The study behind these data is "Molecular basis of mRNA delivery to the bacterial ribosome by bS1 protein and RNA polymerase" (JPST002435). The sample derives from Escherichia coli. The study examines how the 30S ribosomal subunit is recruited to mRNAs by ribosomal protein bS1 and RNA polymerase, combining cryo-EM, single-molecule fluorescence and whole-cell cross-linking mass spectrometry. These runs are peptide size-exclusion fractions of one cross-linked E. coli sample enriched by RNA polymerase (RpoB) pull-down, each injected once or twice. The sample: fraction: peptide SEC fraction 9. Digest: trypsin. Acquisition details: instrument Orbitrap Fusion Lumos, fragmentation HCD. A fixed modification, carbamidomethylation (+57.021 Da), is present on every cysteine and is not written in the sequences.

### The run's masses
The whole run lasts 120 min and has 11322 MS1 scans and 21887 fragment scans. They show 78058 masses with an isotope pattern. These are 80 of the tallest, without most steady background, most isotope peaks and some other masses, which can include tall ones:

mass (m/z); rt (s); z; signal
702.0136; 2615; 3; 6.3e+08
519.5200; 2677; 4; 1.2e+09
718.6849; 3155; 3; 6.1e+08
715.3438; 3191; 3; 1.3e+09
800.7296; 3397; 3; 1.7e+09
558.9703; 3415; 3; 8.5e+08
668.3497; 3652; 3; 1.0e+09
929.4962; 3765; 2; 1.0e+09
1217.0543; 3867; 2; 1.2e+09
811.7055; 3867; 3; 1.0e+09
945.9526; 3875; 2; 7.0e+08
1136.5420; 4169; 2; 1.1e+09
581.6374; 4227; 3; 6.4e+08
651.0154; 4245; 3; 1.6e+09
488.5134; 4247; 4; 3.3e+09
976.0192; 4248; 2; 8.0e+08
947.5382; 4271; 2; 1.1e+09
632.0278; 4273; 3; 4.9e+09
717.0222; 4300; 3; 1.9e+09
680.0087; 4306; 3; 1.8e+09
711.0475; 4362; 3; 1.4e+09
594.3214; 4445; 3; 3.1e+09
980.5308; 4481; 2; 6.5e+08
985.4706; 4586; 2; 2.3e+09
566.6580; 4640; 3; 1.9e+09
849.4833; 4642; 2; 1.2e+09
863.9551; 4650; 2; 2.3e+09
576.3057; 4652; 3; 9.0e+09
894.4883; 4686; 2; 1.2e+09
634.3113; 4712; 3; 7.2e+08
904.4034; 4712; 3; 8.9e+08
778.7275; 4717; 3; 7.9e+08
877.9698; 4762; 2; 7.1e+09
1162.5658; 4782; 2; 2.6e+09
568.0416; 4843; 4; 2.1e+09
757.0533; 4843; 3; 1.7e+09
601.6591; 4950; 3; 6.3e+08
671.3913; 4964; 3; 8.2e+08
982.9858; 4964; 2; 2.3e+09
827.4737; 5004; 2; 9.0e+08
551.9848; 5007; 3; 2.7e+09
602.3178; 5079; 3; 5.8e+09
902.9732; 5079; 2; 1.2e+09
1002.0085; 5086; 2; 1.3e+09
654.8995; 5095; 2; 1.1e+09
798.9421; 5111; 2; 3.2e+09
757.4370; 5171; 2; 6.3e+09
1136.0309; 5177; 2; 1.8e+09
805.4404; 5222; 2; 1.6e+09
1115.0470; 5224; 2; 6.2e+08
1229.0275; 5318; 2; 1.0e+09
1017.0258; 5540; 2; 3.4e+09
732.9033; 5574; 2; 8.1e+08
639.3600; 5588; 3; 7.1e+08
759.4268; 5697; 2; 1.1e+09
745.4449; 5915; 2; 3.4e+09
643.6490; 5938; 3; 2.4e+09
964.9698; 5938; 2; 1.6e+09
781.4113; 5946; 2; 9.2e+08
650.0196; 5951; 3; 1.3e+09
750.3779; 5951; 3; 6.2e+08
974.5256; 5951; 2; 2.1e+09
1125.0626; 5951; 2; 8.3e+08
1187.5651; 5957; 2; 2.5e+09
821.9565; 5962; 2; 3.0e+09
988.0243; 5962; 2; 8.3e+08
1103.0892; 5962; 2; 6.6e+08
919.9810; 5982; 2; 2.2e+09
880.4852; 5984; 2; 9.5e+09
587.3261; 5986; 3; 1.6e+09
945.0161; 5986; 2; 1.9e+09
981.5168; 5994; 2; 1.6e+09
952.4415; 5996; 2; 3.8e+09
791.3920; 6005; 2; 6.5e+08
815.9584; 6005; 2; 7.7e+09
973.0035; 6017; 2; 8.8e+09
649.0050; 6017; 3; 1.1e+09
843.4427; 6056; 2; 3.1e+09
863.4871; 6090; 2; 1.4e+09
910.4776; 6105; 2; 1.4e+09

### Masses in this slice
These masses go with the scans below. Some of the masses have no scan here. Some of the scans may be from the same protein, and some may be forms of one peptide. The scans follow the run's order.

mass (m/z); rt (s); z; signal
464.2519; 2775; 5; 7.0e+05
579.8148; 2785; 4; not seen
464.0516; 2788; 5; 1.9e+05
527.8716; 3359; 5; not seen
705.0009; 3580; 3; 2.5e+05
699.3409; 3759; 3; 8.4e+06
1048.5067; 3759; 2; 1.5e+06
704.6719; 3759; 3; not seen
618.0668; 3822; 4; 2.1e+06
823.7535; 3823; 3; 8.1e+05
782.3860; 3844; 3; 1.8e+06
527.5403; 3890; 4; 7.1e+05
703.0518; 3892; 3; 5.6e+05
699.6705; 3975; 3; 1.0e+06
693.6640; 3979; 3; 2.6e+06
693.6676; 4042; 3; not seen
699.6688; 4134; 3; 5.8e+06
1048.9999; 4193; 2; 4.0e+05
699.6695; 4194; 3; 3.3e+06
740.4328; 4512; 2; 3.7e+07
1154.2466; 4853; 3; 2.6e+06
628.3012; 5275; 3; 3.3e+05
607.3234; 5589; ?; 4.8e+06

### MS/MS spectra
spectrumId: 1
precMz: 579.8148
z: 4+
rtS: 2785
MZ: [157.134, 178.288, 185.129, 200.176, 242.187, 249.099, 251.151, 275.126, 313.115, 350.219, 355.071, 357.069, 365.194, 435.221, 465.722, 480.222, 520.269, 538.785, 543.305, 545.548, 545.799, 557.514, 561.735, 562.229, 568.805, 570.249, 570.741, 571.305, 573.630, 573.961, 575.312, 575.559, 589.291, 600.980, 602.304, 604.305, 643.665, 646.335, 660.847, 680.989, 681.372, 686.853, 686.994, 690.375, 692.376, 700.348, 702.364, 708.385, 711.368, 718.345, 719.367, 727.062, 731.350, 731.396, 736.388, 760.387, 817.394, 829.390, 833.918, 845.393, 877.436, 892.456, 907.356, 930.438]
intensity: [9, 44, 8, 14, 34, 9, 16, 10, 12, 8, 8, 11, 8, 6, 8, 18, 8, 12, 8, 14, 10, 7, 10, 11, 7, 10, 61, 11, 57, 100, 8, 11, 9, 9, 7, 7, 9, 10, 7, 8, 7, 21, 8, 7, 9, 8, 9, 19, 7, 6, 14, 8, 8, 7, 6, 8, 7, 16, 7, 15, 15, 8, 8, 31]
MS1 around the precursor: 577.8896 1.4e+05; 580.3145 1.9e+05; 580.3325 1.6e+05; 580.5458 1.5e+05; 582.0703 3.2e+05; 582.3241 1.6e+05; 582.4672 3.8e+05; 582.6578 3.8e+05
Peak annotations: 681.37 is y17³⁺; 727.06 is y18³⁺; 545.55 is y18⁴⁺; 275.13 is b2; 604.31 is b10²⁺; 660.85 is b11²⁺; 711.37 is b12²⁺; 520.27 is b13³⁺; 600.98 is b15³⁺; 643.67 is b16³⁺; 702.36 is b12-H2O²⁺; 892.46 is b15-NH3²⁺; 575.31 is precursor-H2O⁴⁺; 575.56 is precursor-NH3⁴⁺; 545.80 is y18⁴⁺ M+1
Candidate: HHNPQLHETLLTHLEQLQK (0.90)
From: D-ribose pyranase (rbsD, Q8XAW8)

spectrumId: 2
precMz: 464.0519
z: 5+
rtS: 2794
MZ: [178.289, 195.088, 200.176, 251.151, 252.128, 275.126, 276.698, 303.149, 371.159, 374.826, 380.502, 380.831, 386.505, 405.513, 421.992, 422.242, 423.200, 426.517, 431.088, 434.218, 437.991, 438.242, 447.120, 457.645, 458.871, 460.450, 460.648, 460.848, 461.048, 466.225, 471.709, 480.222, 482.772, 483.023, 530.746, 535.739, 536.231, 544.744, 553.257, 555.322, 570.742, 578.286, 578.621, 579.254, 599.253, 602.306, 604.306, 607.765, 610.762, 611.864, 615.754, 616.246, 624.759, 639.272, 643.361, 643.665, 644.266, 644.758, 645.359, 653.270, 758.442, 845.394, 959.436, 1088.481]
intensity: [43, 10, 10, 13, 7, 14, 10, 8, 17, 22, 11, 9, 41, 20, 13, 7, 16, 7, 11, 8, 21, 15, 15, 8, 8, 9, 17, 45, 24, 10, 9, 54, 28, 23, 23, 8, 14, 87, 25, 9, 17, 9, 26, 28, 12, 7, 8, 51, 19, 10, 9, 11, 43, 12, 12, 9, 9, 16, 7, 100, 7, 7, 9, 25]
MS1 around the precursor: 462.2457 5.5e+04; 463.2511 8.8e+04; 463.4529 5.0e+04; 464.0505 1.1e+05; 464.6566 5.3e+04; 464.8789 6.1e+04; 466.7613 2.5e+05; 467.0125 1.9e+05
Same neutral mass as scan 1, at another charge and at about the same time. Shared peaks include scan 1's b2, b10²⁺ and b16³⁺.
Peak annotations: 645.36 is y5; 758.44 is y6; 555.32 is y9²⁺; 611.86 is y10²⁺; 643.36 is y16³⁺; 275.13 is b2; 195.09 is b3²⁺; 604.31 is b10²⁺; 643.67 is b16³⁺; 371.16 is b3-H2O; 460.45 is precursor-H2O⁵⁺; 460.65 is precursor-NH3⁵⁺; 460.85 is precursor-NH3⁵⁺ M+1; 461.05 is precursor-NH3⁵⁺ M+2
Candidate: HHNPQLHETLLTHLEQLQK (0.90)
From: D-ribose pyranase (rbsD, Q8XAW8)

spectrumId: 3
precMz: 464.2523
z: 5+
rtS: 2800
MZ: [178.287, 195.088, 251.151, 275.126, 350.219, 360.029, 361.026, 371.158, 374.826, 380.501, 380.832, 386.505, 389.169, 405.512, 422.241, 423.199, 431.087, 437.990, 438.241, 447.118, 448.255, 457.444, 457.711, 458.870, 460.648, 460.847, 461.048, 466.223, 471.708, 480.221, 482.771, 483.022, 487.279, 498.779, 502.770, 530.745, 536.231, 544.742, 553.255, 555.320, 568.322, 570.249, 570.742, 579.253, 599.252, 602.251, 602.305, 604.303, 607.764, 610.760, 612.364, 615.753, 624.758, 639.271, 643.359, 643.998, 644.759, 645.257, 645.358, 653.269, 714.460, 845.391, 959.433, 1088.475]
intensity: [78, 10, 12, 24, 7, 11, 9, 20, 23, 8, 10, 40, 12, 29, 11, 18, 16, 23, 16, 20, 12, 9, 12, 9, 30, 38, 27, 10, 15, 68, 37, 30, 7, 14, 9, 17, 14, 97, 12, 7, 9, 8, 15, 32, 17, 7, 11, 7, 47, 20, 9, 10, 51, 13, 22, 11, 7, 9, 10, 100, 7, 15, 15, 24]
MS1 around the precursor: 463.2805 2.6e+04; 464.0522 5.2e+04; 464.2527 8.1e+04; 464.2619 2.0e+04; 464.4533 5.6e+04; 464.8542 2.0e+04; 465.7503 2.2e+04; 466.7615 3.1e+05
Peak annotations: 645.36 is y5; 448.26 is y7²⁺; 498.78 is y8²⁺; 555.32 is y9²⁺; 568.32 is y14³⁺; 643.36 is y16³⁺; 275.13 is b2; 389.17 is b3; 195.09 is b3²⁺; 604.30 is b10²⁺; 371.16 is b3-H2O; 460.65 is precursor-NH3⁵⁺; 460.85 is precursor-NH3⁵⁺ M+1; 461.05 is precursor-NH3⁵⁺ M+2
Candidate: HHNPQLHETLLTHLEQLQK at M+1 (0.75); another sequence or form (0.25)
From: D-ribose pyranase (rbsD, Q8XAW8), if the peptide is right

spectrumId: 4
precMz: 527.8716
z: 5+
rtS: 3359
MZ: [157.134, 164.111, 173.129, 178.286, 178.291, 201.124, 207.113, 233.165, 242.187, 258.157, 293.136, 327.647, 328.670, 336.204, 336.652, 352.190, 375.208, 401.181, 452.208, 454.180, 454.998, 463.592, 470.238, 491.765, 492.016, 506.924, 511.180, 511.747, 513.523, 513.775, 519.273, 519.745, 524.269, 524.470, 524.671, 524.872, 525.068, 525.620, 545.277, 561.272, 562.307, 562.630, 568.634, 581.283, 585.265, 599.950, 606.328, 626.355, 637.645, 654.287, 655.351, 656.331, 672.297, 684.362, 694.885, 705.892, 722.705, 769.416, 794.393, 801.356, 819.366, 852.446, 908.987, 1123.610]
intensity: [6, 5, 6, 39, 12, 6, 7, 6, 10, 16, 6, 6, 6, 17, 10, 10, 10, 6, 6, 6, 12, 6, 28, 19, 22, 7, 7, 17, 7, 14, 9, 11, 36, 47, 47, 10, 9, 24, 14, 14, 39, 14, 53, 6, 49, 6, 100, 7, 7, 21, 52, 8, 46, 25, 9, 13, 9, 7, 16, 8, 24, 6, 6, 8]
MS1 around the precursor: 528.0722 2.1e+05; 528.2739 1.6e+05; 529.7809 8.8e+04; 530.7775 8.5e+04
Peak annotations: 519.27 is y4; 656.33 is y5; 328.67 is y5²⁺; 769.42 is y6; 1123.61 is y10; 562.31 is y10²⁺; 375.21 is y10³⁺; 626.36 is y11²⁺; 694.89 is y12²⁺; 463.59 is y12³⁺; 525.62 is y13³⁺; 852.45 is y14²⁺; 568.63 is y14³⁺; 908.99 is y15²⁺; 606.33 is y15³⁺; 655.35 is y16³⁺; 684.36 is y17³⁺; 722.71 is y18³⁺; 258.16 is b2; 470.24 is b4; 585.27 is b5; 293.14 is b5²⁺; 672.30 is b6; 336.65 is b6²⁺; 819.37 is b7; 654.29 is b6-H2O; 327.65 is b6-H2O²⁺; 801.36 is b7-H2O; 401.18 is b7-H2O²⁺; 524.27 is precursor-H2O⁵⁺; 524.47 is precursor-NH3⁵⁺; 581.28 is int. EWHK; 524.67 is precursor-NH3⁵⁺ M+1; 524.87 is precursor-NH3⁵⁺ M+2; 525.07 is precursor-NH3⁵⁺ M+3
Candidate: RTPDDSFLEWHKPASVLHNMVR (0.99)
From: Bifunctional polymyxin resistance protein ArnA (arnA, P77398)

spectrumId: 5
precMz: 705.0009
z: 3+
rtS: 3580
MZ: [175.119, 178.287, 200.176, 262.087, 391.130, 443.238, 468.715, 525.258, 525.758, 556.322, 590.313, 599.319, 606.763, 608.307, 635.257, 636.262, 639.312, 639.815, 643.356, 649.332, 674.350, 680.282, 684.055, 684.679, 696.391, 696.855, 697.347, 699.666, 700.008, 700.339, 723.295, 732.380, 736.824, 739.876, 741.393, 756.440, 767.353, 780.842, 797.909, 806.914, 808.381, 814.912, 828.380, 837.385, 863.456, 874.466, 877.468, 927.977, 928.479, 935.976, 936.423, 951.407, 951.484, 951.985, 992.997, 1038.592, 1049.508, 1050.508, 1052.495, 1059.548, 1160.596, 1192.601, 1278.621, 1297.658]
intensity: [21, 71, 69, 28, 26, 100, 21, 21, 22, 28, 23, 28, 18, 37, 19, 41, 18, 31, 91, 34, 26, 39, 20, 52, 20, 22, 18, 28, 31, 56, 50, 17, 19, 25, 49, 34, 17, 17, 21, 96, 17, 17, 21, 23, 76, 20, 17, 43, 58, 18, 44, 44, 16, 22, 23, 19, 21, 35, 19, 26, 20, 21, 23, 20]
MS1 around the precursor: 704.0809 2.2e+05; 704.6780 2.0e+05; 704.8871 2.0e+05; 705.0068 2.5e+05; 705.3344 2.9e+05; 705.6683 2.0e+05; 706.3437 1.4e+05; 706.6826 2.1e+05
Peak annotations: 175.12 is y1; 636.26 is y5; 723.30 is y6; 951.41 is y8; 936.42 is b9; 468.72 is b9²⁺; 1049.51 is b10; 525.26 is b10²⁺; 639.31 is b12²⁺; 808.38 is y15-H2O²⁺; 525.76 is b10²⁺ M+1
Candidate: NHLN[Deamidated]GNGVEIIDISPM[Oxidation]GCR (0.35); NHLNGN[Deamidated]GVEIIDISPM[Oxidation]GCR (0.35); N[Deamidated]HLNGNGVEIIDISPM[Oxidation]GCR (0.15)
Too few site-determining ions to place the modification firmly.
From: S-ribosylhomocysteine lyase (luxS, Q8X902)

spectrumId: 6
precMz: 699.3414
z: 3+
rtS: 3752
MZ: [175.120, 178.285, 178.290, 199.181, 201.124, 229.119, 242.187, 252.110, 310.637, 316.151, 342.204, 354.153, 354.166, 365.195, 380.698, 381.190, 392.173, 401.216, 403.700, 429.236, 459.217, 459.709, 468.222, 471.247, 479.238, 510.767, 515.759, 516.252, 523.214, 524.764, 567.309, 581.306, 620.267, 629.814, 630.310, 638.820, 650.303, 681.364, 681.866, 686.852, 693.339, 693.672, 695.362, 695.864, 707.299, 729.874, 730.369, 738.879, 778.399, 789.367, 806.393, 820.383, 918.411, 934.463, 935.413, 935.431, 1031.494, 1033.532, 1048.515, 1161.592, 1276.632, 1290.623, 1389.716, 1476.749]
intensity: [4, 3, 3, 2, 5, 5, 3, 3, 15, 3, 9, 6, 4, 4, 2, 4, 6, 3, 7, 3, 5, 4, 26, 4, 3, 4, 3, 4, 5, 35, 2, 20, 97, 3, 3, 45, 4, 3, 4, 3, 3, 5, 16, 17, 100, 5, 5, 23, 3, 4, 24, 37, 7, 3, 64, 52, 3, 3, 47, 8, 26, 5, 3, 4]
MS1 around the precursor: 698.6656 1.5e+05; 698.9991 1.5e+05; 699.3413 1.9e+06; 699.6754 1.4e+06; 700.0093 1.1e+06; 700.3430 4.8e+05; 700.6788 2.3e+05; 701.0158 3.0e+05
Peak annotations: 175.12 is y1; 392.17 is y3; 523.21 is y4; 620.27 is y5; 310.64 is y5²⁺; 707.30 is y6; 354.15 is y6²⁺; 820.38 is y7; 935.41 is y8; 1290.62 is y11; 252.11 is b2; 365.20 is b3; 479.24 is b4; 650.30 is b6; 354.17 is b7²⁺; 806.39 is b8; 403.70 is b8²⁺; 935.43 is b9; 468.22 is b9²⁺; 1048.52 is b10; 524.76 is b10²⁺; 581.31 is b11²⁺; 1276.63 is b12; 638.82 is b12²⁺; 1389.72 is b13; 695.36 is b13²⁺; 1476.75 is b14; 738.88 is b14²⁺; 789.37 is b8-NH3; 918.41 is b9-NH3; 459.22 is b9-H2O²⁺; 459.71 is b9-NH3²⁺; 1031.49 is b10-NH3; 515.76 is b10-H2O²⁺; 516.25 is b10-NH3²⁺; 629.81 is b12-H2O²⁺; 630.31 is b12-NH3²⁺; 686.85 is b13-NH3²⁺; 729.87 is b14-H2O²⁺; 730.37 is b14-NH3²⁺; 778.40 is b15-H2O²⁺; 693.34 is precursor-H2O³⁺; 693.67 is precursor-NH3³⁺; 201.12 is int. IS; 229.12 is int. VE; 316.15 is int. DIS; 342.20 is int. VEI; 429.24 is int. IDIS; 471.25 is int. EIID; 695.86 is b13²⁺ M+1
Candidate: NHLNGNGVEIIDISPMGCR (0.99)
From: S-ribosylhomocysteine lyase (luxS, Q8X902)

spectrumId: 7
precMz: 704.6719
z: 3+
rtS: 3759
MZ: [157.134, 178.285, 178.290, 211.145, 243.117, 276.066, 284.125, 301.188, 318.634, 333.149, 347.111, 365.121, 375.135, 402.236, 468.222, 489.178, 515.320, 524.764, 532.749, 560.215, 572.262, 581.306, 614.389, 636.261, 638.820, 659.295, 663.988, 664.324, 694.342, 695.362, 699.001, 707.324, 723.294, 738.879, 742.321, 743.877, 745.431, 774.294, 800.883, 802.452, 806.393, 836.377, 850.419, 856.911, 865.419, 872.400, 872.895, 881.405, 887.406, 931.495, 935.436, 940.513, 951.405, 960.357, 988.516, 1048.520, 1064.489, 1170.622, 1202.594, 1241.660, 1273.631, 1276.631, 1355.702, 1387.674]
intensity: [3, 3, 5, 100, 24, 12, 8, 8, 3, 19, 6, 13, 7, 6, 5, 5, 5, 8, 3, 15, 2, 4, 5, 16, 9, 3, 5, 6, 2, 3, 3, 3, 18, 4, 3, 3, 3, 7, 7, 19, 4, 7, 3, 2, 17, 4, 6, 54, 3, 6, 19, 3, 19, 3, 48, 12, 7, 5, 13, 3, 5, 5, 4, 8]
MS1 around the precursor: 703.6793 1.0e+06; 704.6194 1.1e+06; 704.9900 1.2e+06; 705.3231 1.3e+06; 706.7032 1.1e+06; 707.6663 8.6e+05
Against scan 6, this peptide measures about 15.99 Da heavier. The peaks in common include scan 6's b9²⁺, b10, b10²⁺, b11²⁺, b12, b12²⁺, b13²⁺ and b14²⁺. Shifted by that mass, divided by the ion's charge: that scan's y5 to 636.26, y5²⁺ to 318.63, y6 to 723.29, y7 to 836.38, y8 to 951.41.
Peak annotations: 636.26 is y5; 318.63 is y5²⁺; 723.29 is y6; 836.38 is y7; 951.41 is y8; 1064.49 is y9; 532.75 is y9²⁺; 707.32 is b7; 806.39 is b8; 935.44 is b9; 468.22 is b9²⁺; 1048.52 is b10; 524.76 is b10²⁺; 581.31 is b11²⁺; 1276.63 is b12; 638.82 is b12²⁺; 695.36 is b13²⁺; 738.88 is b14²⁺; 572.26 is y5-CH4SO; 659.30 is y6-CH4SO; 887.41 is y8-CH4SO; 1387.67 is y12-H2O; 694.34 is y12-H2O²⁺; 699.00 is precursor-NH3³⁺
Candidate: NHLNGNGVEIIDISPM[Oxidation]GCR (0.90)
From: S-ribosylhomocysteine lyase (luxS, Q8X902)

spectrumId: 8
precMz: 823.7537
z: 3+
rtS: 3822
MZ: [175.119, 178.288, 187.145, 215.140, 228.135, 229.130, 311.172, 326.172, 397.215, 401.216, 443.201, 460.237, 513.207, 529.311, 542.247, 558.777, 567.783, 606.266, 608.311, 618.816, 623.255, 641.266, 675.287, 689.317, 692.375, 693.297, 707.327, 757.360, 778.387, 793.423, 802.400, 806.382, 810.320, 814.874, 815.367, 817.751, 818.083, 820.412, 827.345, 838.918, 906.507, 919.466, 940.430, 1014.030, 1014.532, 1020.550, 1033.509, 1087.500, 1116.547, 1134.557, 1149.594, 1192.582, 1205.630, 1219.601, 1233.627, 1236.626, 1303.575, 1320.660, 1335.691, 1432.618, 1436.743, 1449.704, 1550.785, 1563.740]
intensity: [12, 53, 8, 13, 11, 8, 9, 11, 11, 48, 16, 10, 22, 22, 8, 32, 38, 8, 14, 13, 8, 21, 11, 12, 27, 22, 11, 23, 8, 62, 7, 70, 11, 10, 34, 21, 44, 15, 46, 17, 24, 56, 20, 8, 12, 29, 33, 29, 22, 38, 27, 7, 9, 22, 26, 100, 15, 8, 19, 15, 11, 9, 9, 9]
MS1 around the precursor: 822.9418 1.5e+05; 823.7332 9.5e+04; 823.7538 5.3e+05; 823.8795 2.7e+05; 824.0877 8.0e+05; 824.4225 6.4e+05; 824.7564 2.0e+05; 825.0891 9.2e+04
Peak annotations: 175.12 is y1; 401.22 is y3; 529.31 is y4; 692.38 is y5; 793.42 is y6; 397.22 is y6²⁺; 906.51 is y7; 1020.55 is y8; 1149.59 is y9; 1236.63 is y10; 618.82 is y10²⁺; 1335.69 is y11; 1436.74 is y12; 1550.79 is y13; 1014.03 is y17²⁺; 443.20 is b4; 606.27 is b5; 693.30 is b6; 806.38 is b7; 919.47 is b8; 460.24 is b8²⁺; 1033.51 is b9; 1134.56 is b10; 567.78 is b10²⁺; 1233.63 is b11; 1320.66 is b12; 1449.70 is b13; 1563.74 is b14; 838.92 is b15²⁺; 1219.60 is y10-NH3; 675.29 is b6-H2O; 1116.55 is b10-H2O; 558.78 is b10-H2O²⁺; 608.31 is b11-H2O²⁺; 778.39 is a7; 1205.63 is a11; 817.75 is precursor-H2O³⁺; 818.08 is precursor-NH3³⁺; 187.15 is int. LT-CO; 215.14 is int. LT; 228.14 is int. LN; 1014.53 is y17²⁺ M+1
Candidate: RGNDYSILNTVSENLTYKPER (0.99)
From: Argininosuccinate synthase (argG, Q8X9M0)

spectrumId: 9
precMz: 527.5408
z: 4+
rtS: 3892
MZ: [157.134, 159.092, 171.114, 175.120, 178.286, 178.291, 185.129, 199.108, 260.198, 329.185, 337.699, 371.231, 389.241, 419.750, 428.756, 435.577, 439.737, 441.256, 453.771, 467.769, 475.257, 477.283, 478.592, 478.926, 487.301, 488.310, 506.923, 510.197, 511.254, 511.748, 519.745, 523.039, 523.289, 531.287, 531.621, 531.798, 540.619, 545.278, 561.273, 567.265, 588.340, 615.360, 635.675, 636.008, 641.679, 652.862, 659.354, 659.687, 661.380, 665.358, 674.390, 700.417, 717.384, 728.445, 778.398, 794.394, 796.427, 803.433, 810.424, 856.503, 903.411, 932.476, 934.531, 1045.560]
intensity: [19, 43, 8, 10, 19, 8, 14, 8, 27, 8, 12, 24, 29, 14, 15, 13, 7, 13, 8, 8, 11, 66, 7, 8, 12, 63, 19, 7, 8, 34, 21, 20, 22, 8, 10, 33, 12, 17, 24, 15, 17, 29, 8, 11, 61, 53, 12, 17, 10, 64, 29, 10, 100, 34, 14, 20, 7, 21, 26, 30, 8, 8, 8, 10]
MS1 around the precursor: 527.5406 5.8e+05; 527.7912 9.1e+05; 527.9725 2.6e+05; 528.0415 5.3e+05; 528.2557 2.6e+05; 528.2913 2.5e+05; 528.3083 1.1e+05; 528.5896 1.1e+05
Peak annotations: 260.20 is y2; 389.24 is y3; 488.31 is y4; 674.39 is y5; 337.70 is y5²⁺; 803.43 is y6; 932.48 is y7; 1045.56 is y8; 523.29 is y8²⁺; 641.68 is y15³⁺; 665.36 is y16³⁺; 185.13 is b2; 700.42 is b6; 934.53 is b8; 467.77 is b8²⁺; 531.80 is b9²⁺; 588.34 is b10²⁺; 652.86 is b11²⁺; 435.58 is b11³⁺; 717.38 is b12²⁺; 478.59 is b12³⁺; 810.42 is b13²⁺; 540.62 is b13³⁺; 371.23 is y3-H2O; 329.19 is y5-NH3²⁺; 157.13 is a2; 523.04 is precursor-H2O⁴⁺; 171.11 is int. AV; 159.09 is W immonium; 478.93 is b12³⁺ M+1
Candidate: LAVRPYPHQLEEWVELK (0.99)
From: Peptidyl-lysine N-acetyltransferase PatZ (patZ, P76594)

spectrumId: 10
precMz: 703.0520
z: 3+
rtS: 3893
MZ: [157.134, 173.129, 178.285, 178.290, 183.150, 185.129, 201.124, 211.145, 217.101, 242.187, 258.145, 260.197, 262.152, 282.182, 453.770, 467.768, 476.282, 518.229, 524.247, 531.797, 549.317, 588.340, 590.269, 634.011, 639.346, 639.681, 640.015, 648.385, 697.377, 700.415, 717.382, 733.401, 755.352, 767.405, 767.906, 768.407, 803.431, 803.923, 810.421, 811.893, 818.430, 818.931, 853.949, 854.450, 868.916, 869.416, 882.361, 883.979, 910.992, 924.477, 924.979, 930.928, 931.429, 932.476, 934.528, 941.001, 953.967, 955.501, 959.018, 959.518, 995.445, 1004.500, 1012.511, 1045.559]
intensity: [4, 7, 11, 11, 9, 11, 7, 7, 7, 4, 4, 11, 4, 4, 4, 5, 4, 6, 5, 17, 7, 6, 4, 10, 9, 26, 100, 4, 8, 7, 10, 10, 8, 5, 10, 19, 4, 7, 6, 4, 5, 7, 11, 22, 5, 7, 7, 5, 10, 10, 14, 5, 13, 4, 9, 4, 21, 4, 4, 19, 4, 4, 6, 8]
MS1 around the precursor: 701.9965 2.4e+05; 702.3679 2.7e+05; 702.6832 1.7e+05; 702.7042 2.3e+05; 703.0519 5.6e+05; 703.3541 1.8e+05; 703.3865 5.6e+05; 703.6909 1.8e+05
Same neutral mass as scan 9, at another charge and at about the same time. Shared peaks include that scan's b9²⁺, b10²⁺, b12²⁺, b13²⁺, y2, y6, y7 and y8.
Peak annotations: 260.20 is y2; 803.43 is y6; 932.48 is y7; 1045.56 is y8; 185.13 is b2; 700.42 is b6; 934.53 is b8; 467.77 is b8²⁺; 531.80 is b9²⁺; 588.34 is b10²⁺; 717.38 is b12²⁺; 810.42 is b13²⁺; 924.48 is b15²⁺; 242.19 is y2-H2O; 157.13 is a2; 697.38 is precursor-NH3³⁺; 924.98 is b15²⁺ M+1
Candidate: LAVRPYPHQLEEWVELK (0.99)
From: Peptidyl-lysine N-acetyltransferase PatZ (patZ, P76594)

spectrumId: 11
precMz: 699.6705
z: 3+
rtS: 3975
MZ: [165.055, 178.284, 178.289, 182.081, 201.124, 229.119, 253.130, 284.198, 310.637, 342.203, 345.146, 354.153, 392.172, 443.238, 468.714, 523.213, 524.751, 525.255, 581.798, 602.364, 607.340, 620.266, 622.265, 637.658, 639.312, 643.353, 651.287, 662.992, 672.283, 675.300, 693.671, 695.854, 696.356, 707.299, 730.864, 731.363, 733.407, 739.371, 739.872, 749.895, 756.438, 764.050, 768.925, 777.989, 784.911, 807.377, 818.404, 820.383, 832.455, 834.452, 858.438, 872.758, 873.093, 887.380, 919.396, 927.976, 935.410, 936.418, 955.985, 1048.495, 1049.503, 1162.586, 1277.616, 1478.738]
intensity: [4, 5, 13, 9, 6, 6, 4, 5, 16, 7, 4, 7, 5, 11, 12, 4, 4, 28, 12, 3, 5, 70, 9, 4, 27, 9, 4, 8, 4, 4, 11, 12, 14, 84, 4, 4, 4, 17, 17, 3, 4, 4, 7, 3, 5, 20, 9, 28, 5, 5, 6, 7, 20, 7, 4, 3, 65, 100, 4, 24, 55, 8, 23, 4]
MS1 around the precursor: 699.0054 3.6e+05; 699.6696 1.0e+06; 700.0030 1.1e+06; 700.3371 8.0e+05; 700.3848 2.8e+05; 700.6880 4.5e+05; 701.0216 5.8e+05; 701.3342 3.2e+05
Peak annotations: 392.17 is y3; 523.21 is y4; 620.27 is y5; 310.64 is y5²⁺; 707.30 is y6; 354.15 is y6²⁺; 820.38 is y7; 935.41 is y8; 1048.50 is y9; 524.75 is y9²⁺; 651.29 is b6; 807.38 is b8; 936.42 is b9; 468.71 is b9²⁺; 1049.50 is b10; 525.26 is b10²⁺; 1162.59 is b11; 581.80 is b11²⁺; 1277.62 is b12; 639.31 is b12²⁺; 695.85 is b13²⁺; 739.37 is b14²⁺; 345.15 is y6-H2O²⁺; 919.40 is b9-NH3; 693.67 is precursor-H2O³⁺; 201.12 is int. IS; 229.12 is int. VE; 342.20 is int. VEI; 696.36 is b13²⁺ M+1; 739.87 is b14²⁺ M+1
Candidate: NHLNGN[Deamidated]GVEIIDISPMGCR (0.45); NHLN[Deamidated]GNGVEIIDISPMGCR (0.30); N[Deamidated]HLNGNGVEIIDISPMGCR (0.20)
Too few site-determining ions to place the modification firmly.
From: S-ribosylhomocysteine lyase (luxS, Q8X902)

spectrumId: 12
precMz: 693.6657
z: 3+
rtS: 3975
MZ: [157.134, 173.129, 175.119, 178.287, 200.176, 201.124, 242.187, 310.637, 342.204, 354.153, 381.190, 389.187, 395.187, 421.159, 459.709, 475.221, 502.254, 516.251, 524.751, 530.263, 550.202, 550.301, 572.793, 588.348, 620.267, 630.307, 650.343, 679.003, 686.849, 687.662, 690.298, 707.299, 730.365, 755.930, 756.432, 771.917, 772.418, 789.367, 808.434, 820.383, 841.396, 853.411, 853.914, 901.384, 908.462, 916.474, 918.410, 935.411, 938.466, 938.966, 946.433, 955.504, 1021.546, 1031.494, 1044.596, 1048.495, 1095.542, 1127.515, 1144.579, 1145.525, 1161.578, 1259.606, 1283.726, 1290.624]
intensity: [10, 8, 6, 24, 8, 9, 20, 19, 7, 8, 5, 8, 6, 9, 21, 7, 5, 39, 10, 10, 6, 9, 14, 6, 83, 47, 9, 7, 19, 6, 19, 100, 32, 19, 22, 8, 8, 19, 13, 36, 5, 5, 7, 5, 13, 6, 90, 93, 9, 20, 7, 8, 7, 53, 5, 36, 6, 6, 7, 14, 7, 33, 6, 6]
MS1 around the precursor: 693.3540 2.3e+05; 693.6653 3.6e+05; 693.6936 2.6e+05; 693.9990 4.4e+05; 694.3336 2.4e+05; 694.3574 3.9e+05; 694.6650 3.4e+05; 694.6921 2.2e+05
Peak annotations: 175.12 is y1; 620.27 is y5; 310.64 is y5²⁺; 707.30 is y6; 354.15 is y6²⁺; 820.38 is y7; 935.41 is y8; 1048.50 is y9; 524.75 is y9²⁺; 1161.58 is y10; 1290.62 is y11; 690.30 is b7; 789.37 is b8; 395.19 is b8²⁺; 918.41 is b9; 459.71 is b9²⁺; 1031.49 is b10; 516.25 is b10²⁺; 1144.58 is b11; 572.79 is b11²⁺; 1259.61 is b12; 630.31 is b12²⁺; 686.85 is b13²⁺; 730.37 is b14²⁺; 901.38 is b9-NH3; 687.66 is precursor-H2O³⁺; 173.13 is int. IS-CO; 201.12 is int. IS; 342.20 is int. VEI
Candidate: N[Ammonia-loss]HLNGNGVEIIDISPMGCR (0.25); NHLN[Ammonia-loss]GNGVEIIDISPMGCR (0.25); NHLNGN[Ammonia-loss]GVEIIDISPMGCR (0.25); another sequence or form (0.25)
Too few site-determining ions to place the modification firmly.
From: S-ribosylhomocysteine lyase (luxS, Q8X902), if the peptide is right

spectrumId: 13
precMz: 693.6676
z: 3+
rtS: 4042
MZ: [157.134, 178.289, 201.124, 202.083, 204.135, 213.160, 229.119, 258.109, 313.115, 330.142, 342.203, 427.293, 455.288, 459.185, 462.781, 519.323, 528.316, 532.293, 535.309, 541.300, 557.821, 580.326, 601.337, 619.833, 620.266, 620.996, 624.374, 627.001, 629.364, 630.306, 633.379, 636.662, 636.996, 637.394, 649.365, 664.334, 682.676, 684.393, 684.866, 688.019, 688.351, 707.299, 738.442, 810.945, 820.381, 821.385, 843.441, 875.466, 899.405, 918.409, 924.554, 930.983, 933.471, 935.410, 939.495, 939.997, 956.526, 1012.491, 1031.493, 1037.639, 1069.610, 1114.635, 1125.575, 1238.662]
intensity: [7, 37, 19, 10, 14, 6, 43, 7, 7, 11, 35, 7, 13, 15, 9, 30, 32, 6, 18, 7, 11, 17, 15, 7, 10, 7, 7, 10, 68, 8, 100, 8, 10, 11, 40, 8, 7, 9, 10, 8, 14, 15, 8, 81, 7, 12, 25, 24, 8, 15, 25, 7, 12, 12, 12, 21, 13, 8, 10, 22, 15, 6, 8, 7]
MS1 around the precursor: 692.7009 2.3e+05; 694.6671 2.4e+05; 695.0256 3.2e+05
Peak annotations: 620.27 is y5; 707.30 is y6; 820.38 is y7; 935.41 is y8; 918.41 is b9; 1031.49 is b10; 630.31 is b12²⁺
Candidate: N[Ammonia-loss]HLNGNGVEIIDISPMGCR (0.10); NHLN[Ammonia-loss]GNGVEIIDISPMGCR (0.10); NHLNGN[Ammonia-loss]GVEIIDISPMGCR (0.10); another sequence or form (0.70)
Too few site-determining ions to place the modification firmly.
From: S-ribosylhomocysteine lyase (luxS, Q8X902), if the peptide is right

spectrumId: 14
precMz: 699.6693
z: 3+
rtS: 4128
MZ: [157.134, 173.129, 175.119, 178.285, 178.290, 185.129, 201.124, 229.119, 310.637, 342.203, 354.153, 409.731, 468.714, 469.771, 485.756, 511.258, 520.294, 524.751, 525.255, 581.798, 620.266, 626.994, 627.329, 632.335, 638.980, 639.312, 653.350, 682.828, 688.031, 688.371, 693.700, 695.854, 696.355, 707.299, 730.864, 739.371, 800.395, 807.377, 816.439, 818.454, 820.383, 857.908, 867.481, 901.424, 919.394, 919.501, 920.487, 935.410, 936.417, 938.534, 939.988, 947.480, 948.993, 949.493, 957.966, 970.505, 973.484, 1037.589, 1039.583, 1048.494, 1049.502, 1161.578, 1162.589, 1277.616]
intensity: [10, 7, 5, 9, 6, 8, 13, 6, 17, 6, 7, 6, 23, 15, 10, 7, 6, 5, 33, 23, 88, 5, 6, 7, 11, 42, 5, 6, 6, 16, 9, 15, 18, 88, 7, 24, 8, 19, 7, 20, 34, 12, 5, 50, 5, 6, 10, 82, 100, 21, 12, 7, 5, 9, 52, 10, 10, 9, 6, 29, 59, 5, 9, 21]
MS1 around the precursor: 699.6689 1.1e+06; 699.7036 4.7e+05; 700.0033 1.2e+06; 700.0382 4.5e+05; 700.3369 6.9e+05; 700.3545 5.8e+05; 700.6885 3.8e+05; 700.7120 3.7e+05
Peak annotations: 175.12 is y1; 620.27 is y5; 310.64 is y5²⁺; 707.30 is y6; 354.15 is y6²⁺; 820.38 is y7; 935.41 is y8; 1048.49 is y9; 524.75 is y9²⁺; 1161.58 is y10; 807.38 is b8; 936.42 is b9; 468.71 is b9²⁺; 1049.50 is b10; 525.26 is b10²⁺; 1162.59 is b11; 581.80 is b11²⁺; 1277.62 is b12; 639.31 is b12²⁺; 695.85 is b13²⁺; 739.37 is b14²⁺; 857.91 is y16-H2O²⁺; 919.39 is b9-NH3; 173.13 is int. IS-CO; 201.12 is int. IS; 229.12 is int. VE; 342.20 is int. VEI; 696.36 is b13²⁺ M+1
Candidate: NHLNGN[Deamidated]GVEIIDISPMGCR (0.40); NHLN[Deamidated]GNGVEIIDISPMGCR (0.40); N[Deamidated]HLNGNGVEIIDISPMGCR (0.10); another sequence or form (0.10)
Too few site-determining ions to place the modification firmly.
From: S-ribosylhomocysteine lyase (luxS, Q8X902)

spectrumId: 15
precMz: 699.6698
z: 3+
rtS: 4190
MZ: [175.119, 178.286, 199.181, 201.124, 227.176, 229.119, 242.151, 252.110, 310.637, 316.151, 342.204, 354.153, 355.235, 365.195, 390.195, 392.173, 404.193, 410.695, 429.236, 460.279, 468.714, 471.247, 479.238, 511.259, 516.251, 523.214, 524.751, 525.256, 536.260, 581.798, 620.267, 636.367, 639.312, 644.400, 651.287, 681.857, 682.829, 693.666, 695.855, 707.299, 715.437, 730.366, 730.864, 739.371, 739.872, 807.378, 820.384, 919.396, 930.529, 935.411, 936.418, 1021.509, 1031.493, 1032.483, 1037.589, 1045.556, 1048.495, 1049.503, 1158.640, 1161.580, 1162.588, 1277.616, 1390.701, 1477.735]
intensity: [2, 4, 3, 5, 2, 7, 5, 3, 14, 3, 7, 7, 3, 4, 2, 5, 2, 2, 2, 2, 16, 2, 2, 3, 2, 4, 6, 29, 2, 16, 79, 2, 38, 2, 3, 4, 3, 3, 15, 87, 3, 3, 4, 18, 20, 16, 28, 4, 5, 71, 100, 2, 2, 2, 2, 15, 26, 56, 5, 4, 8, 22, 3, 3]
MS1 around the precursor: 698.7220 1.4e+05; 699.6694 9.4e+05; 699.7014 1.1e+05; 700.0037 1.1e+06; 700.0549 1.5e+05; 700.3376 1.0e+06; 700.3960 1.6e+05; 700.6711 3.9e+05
Against scan 6, this peptide measures about 0.99 Da heavier. Recurring here: that scan's y3, y4, y5, y5²⁺, y6, y6²⁺, y7 and y8. Moved by the same mass, divided by the ion's charge: that scan's b6 to 651.29, b8 to 807.38, b8²⁺ to 404.19, b9 to 936.42, b9²⁺ to 468.71.
Peak annotations: 175.12 is y1; 392.17 is y3; 523.21 is y4; 620.27 is y5; 310.64 is y5²⁺; 707.30 is y6; 354.15 is y6²⁺; 820.38 is y7; 410.70 is y7²⁺; 935.41 is y8; 1048.50 is y9; 524.75 is y9²⁺; 1161.58 is y10; 252.11 is b2; 365.20 is b3; 479.24 is b4; 536.26 is b5; 651.29 is b6; 807.38 is b8; 404.19 is b8²⁺; 936.42 is b9; 468.71 is b9²⁺; 1049.50 is b10; 525.26 is b10²⁺; 1162.59 is b11; 581.80 is b11²⁺; 1277.62 is b12; 639.31 is b12²⁺; 1390.70 is b13; 695.86 is b13²⁺; 1477.74 is b14; 739.37 is b14²⁺; 919.40 is b9-NH3; 1031.49 is b10-H2O; 1032.48 is b10-NH3; 516.25 is b10-H2O²⁺; 730.37 is b14-H2O²⁺; 730.86 is b14-NH3²⁺; 1021.51 is a10; 693.67 is precursor-H2O³⁺; 199.18 is int. II-CO; 201.12 is int. IS; 227.18 is int. II; 229.12 is int. VE; 316.15 is int. DIS; 342.20 is int. VEI; 429.24 is int. IDIS; 471.25 is int. EIID; 739.87 is b14²⁺ M+1
Candidate: NHLNGN[Deamidated]GVEIIDISPMGCR (0.98)
From: S-ribosylhomocysteine lyase (luxS, Q8X902)

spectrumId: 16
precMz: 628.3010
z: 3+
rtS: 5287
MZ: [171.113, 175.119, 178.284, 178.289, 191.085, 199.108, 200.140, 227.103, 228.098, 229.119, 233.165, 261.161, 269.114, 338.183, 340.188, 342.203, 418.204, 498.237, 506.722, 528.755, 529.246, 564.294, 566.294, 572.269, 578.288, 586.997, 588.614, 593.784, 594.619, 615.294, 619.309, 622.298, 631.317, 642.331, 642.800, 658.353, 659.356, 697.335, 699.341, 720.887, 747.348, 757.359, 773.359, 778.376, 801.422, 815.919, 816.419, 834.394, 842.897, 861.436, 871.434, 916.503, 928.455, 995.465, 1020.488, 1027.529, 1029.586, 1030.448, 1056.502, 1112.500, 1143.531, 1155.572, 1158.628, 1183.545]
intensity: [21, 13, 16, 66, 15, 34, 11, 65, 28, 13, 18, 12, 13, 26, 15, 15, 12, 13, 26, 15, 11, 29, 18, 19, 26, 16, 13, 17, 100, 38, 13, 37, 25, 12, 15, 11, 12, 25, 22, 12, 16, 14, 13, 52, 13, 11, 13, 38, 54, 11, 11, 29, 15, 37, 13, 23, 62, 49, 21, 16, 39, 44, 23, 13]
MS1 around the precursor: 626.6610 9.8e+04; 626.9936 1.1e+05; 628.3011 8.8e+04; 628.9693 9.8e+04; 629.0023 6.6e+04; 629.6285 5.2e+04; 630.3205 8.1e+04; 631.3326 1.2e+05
Peak annotations: 175.12 is y1; 338.18 is y2; 566.29 is y4; 697.34 is y5; 834.39 is y6; 1112.50 is y8; 1183.55 is y9; 642.80 is y10²⁺; 699.34 is y11²⁺; 778.38 is y13²⁺; 842.90 is y14²⁺; 594.62 is y15³⁺; 199.11 is b2; 593.78 is b11²⁺; 773.36 is b14²⁺; 171.11 is a2; 622.30 is precursor-H2O³⁺
Candidate: TPEGTITAFMHMVEYR (0.99)
From: Peptidyl-lysine N-acetyltransferase PatZ (patZ, P76594)

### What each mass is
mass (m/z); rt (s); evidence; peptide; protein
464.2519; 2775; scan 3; HHNPQLHETLLTHLEQLQK at M+1 (uncertain); rbsD, if the peptide is right
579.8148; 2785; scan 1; HHNPQLHETLLTHLEQLQK; rbsD
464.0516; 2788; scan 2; HHNPQLHETLLTHLEQLQK; rbsD
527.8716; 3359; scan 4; RTPDDSFLEWHKPASVLHNMVR; arnA
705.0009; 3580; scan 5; NHLN[Deamidated]GNGVEIIDISPM[Oxidation]GCR (site uncertain); luxS
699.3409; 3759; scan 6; NHLNGNGVEIIDISPMGCR; luxS
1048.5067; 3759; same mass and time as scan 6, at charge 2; NHLNGNGVEIIDISPMGCR; luxS
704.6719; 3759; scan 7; NHLNGNGVEIIDISPM[Oxidation]GCR; luxS
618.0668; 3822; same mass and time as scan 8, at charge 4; RGNDYSILNTVSENLTYKPER; argG
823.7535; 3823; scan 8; RGNDYSILNTVSENLTYKPER; argG
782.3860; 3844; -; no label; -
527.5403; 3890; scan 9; LAVRPYPHQLEEWVELK; patZ
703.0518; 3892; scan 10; LAVRPYPHQLEEWVELK; patZ
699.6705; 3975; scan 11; NHLNGN[Deamidated]GVEIIDISPMGCR (site uncertain); luxS
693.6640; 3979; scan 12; N[Ammonia-loss]HLNGNGVEIIDISPMGCR (only a guess); luxS, if the peptide is right
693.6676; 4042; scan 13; N[Ammonia-loss]HLNGNGVEIIDISPMGCR (only a guess); luxS, if the peptide is right
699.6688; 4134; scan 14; NHLNGN[Deamidated]GVEIIDISPMGCR (site uncertain); luxS
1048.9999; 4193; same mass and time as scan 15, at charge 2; NHLNGN[Deamidated]GVEIIDISPMGCR; luxS
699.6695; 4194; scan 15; NHLNGN[Deamidated]GVEIIDISPMGCR; luxS
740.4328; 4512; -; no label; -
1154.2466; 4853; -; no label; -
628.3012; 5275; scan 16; TPEGTITAFMHMVEYR; patZ
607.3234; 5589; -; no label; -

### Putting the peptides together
- Scans 9, 10 and 16: 2 peptides of Peptidyl-lysine N-acetyltransferase PatZ (patZ, P76594). These scans cover residues 428-443 and 705-721 of its 886 residues.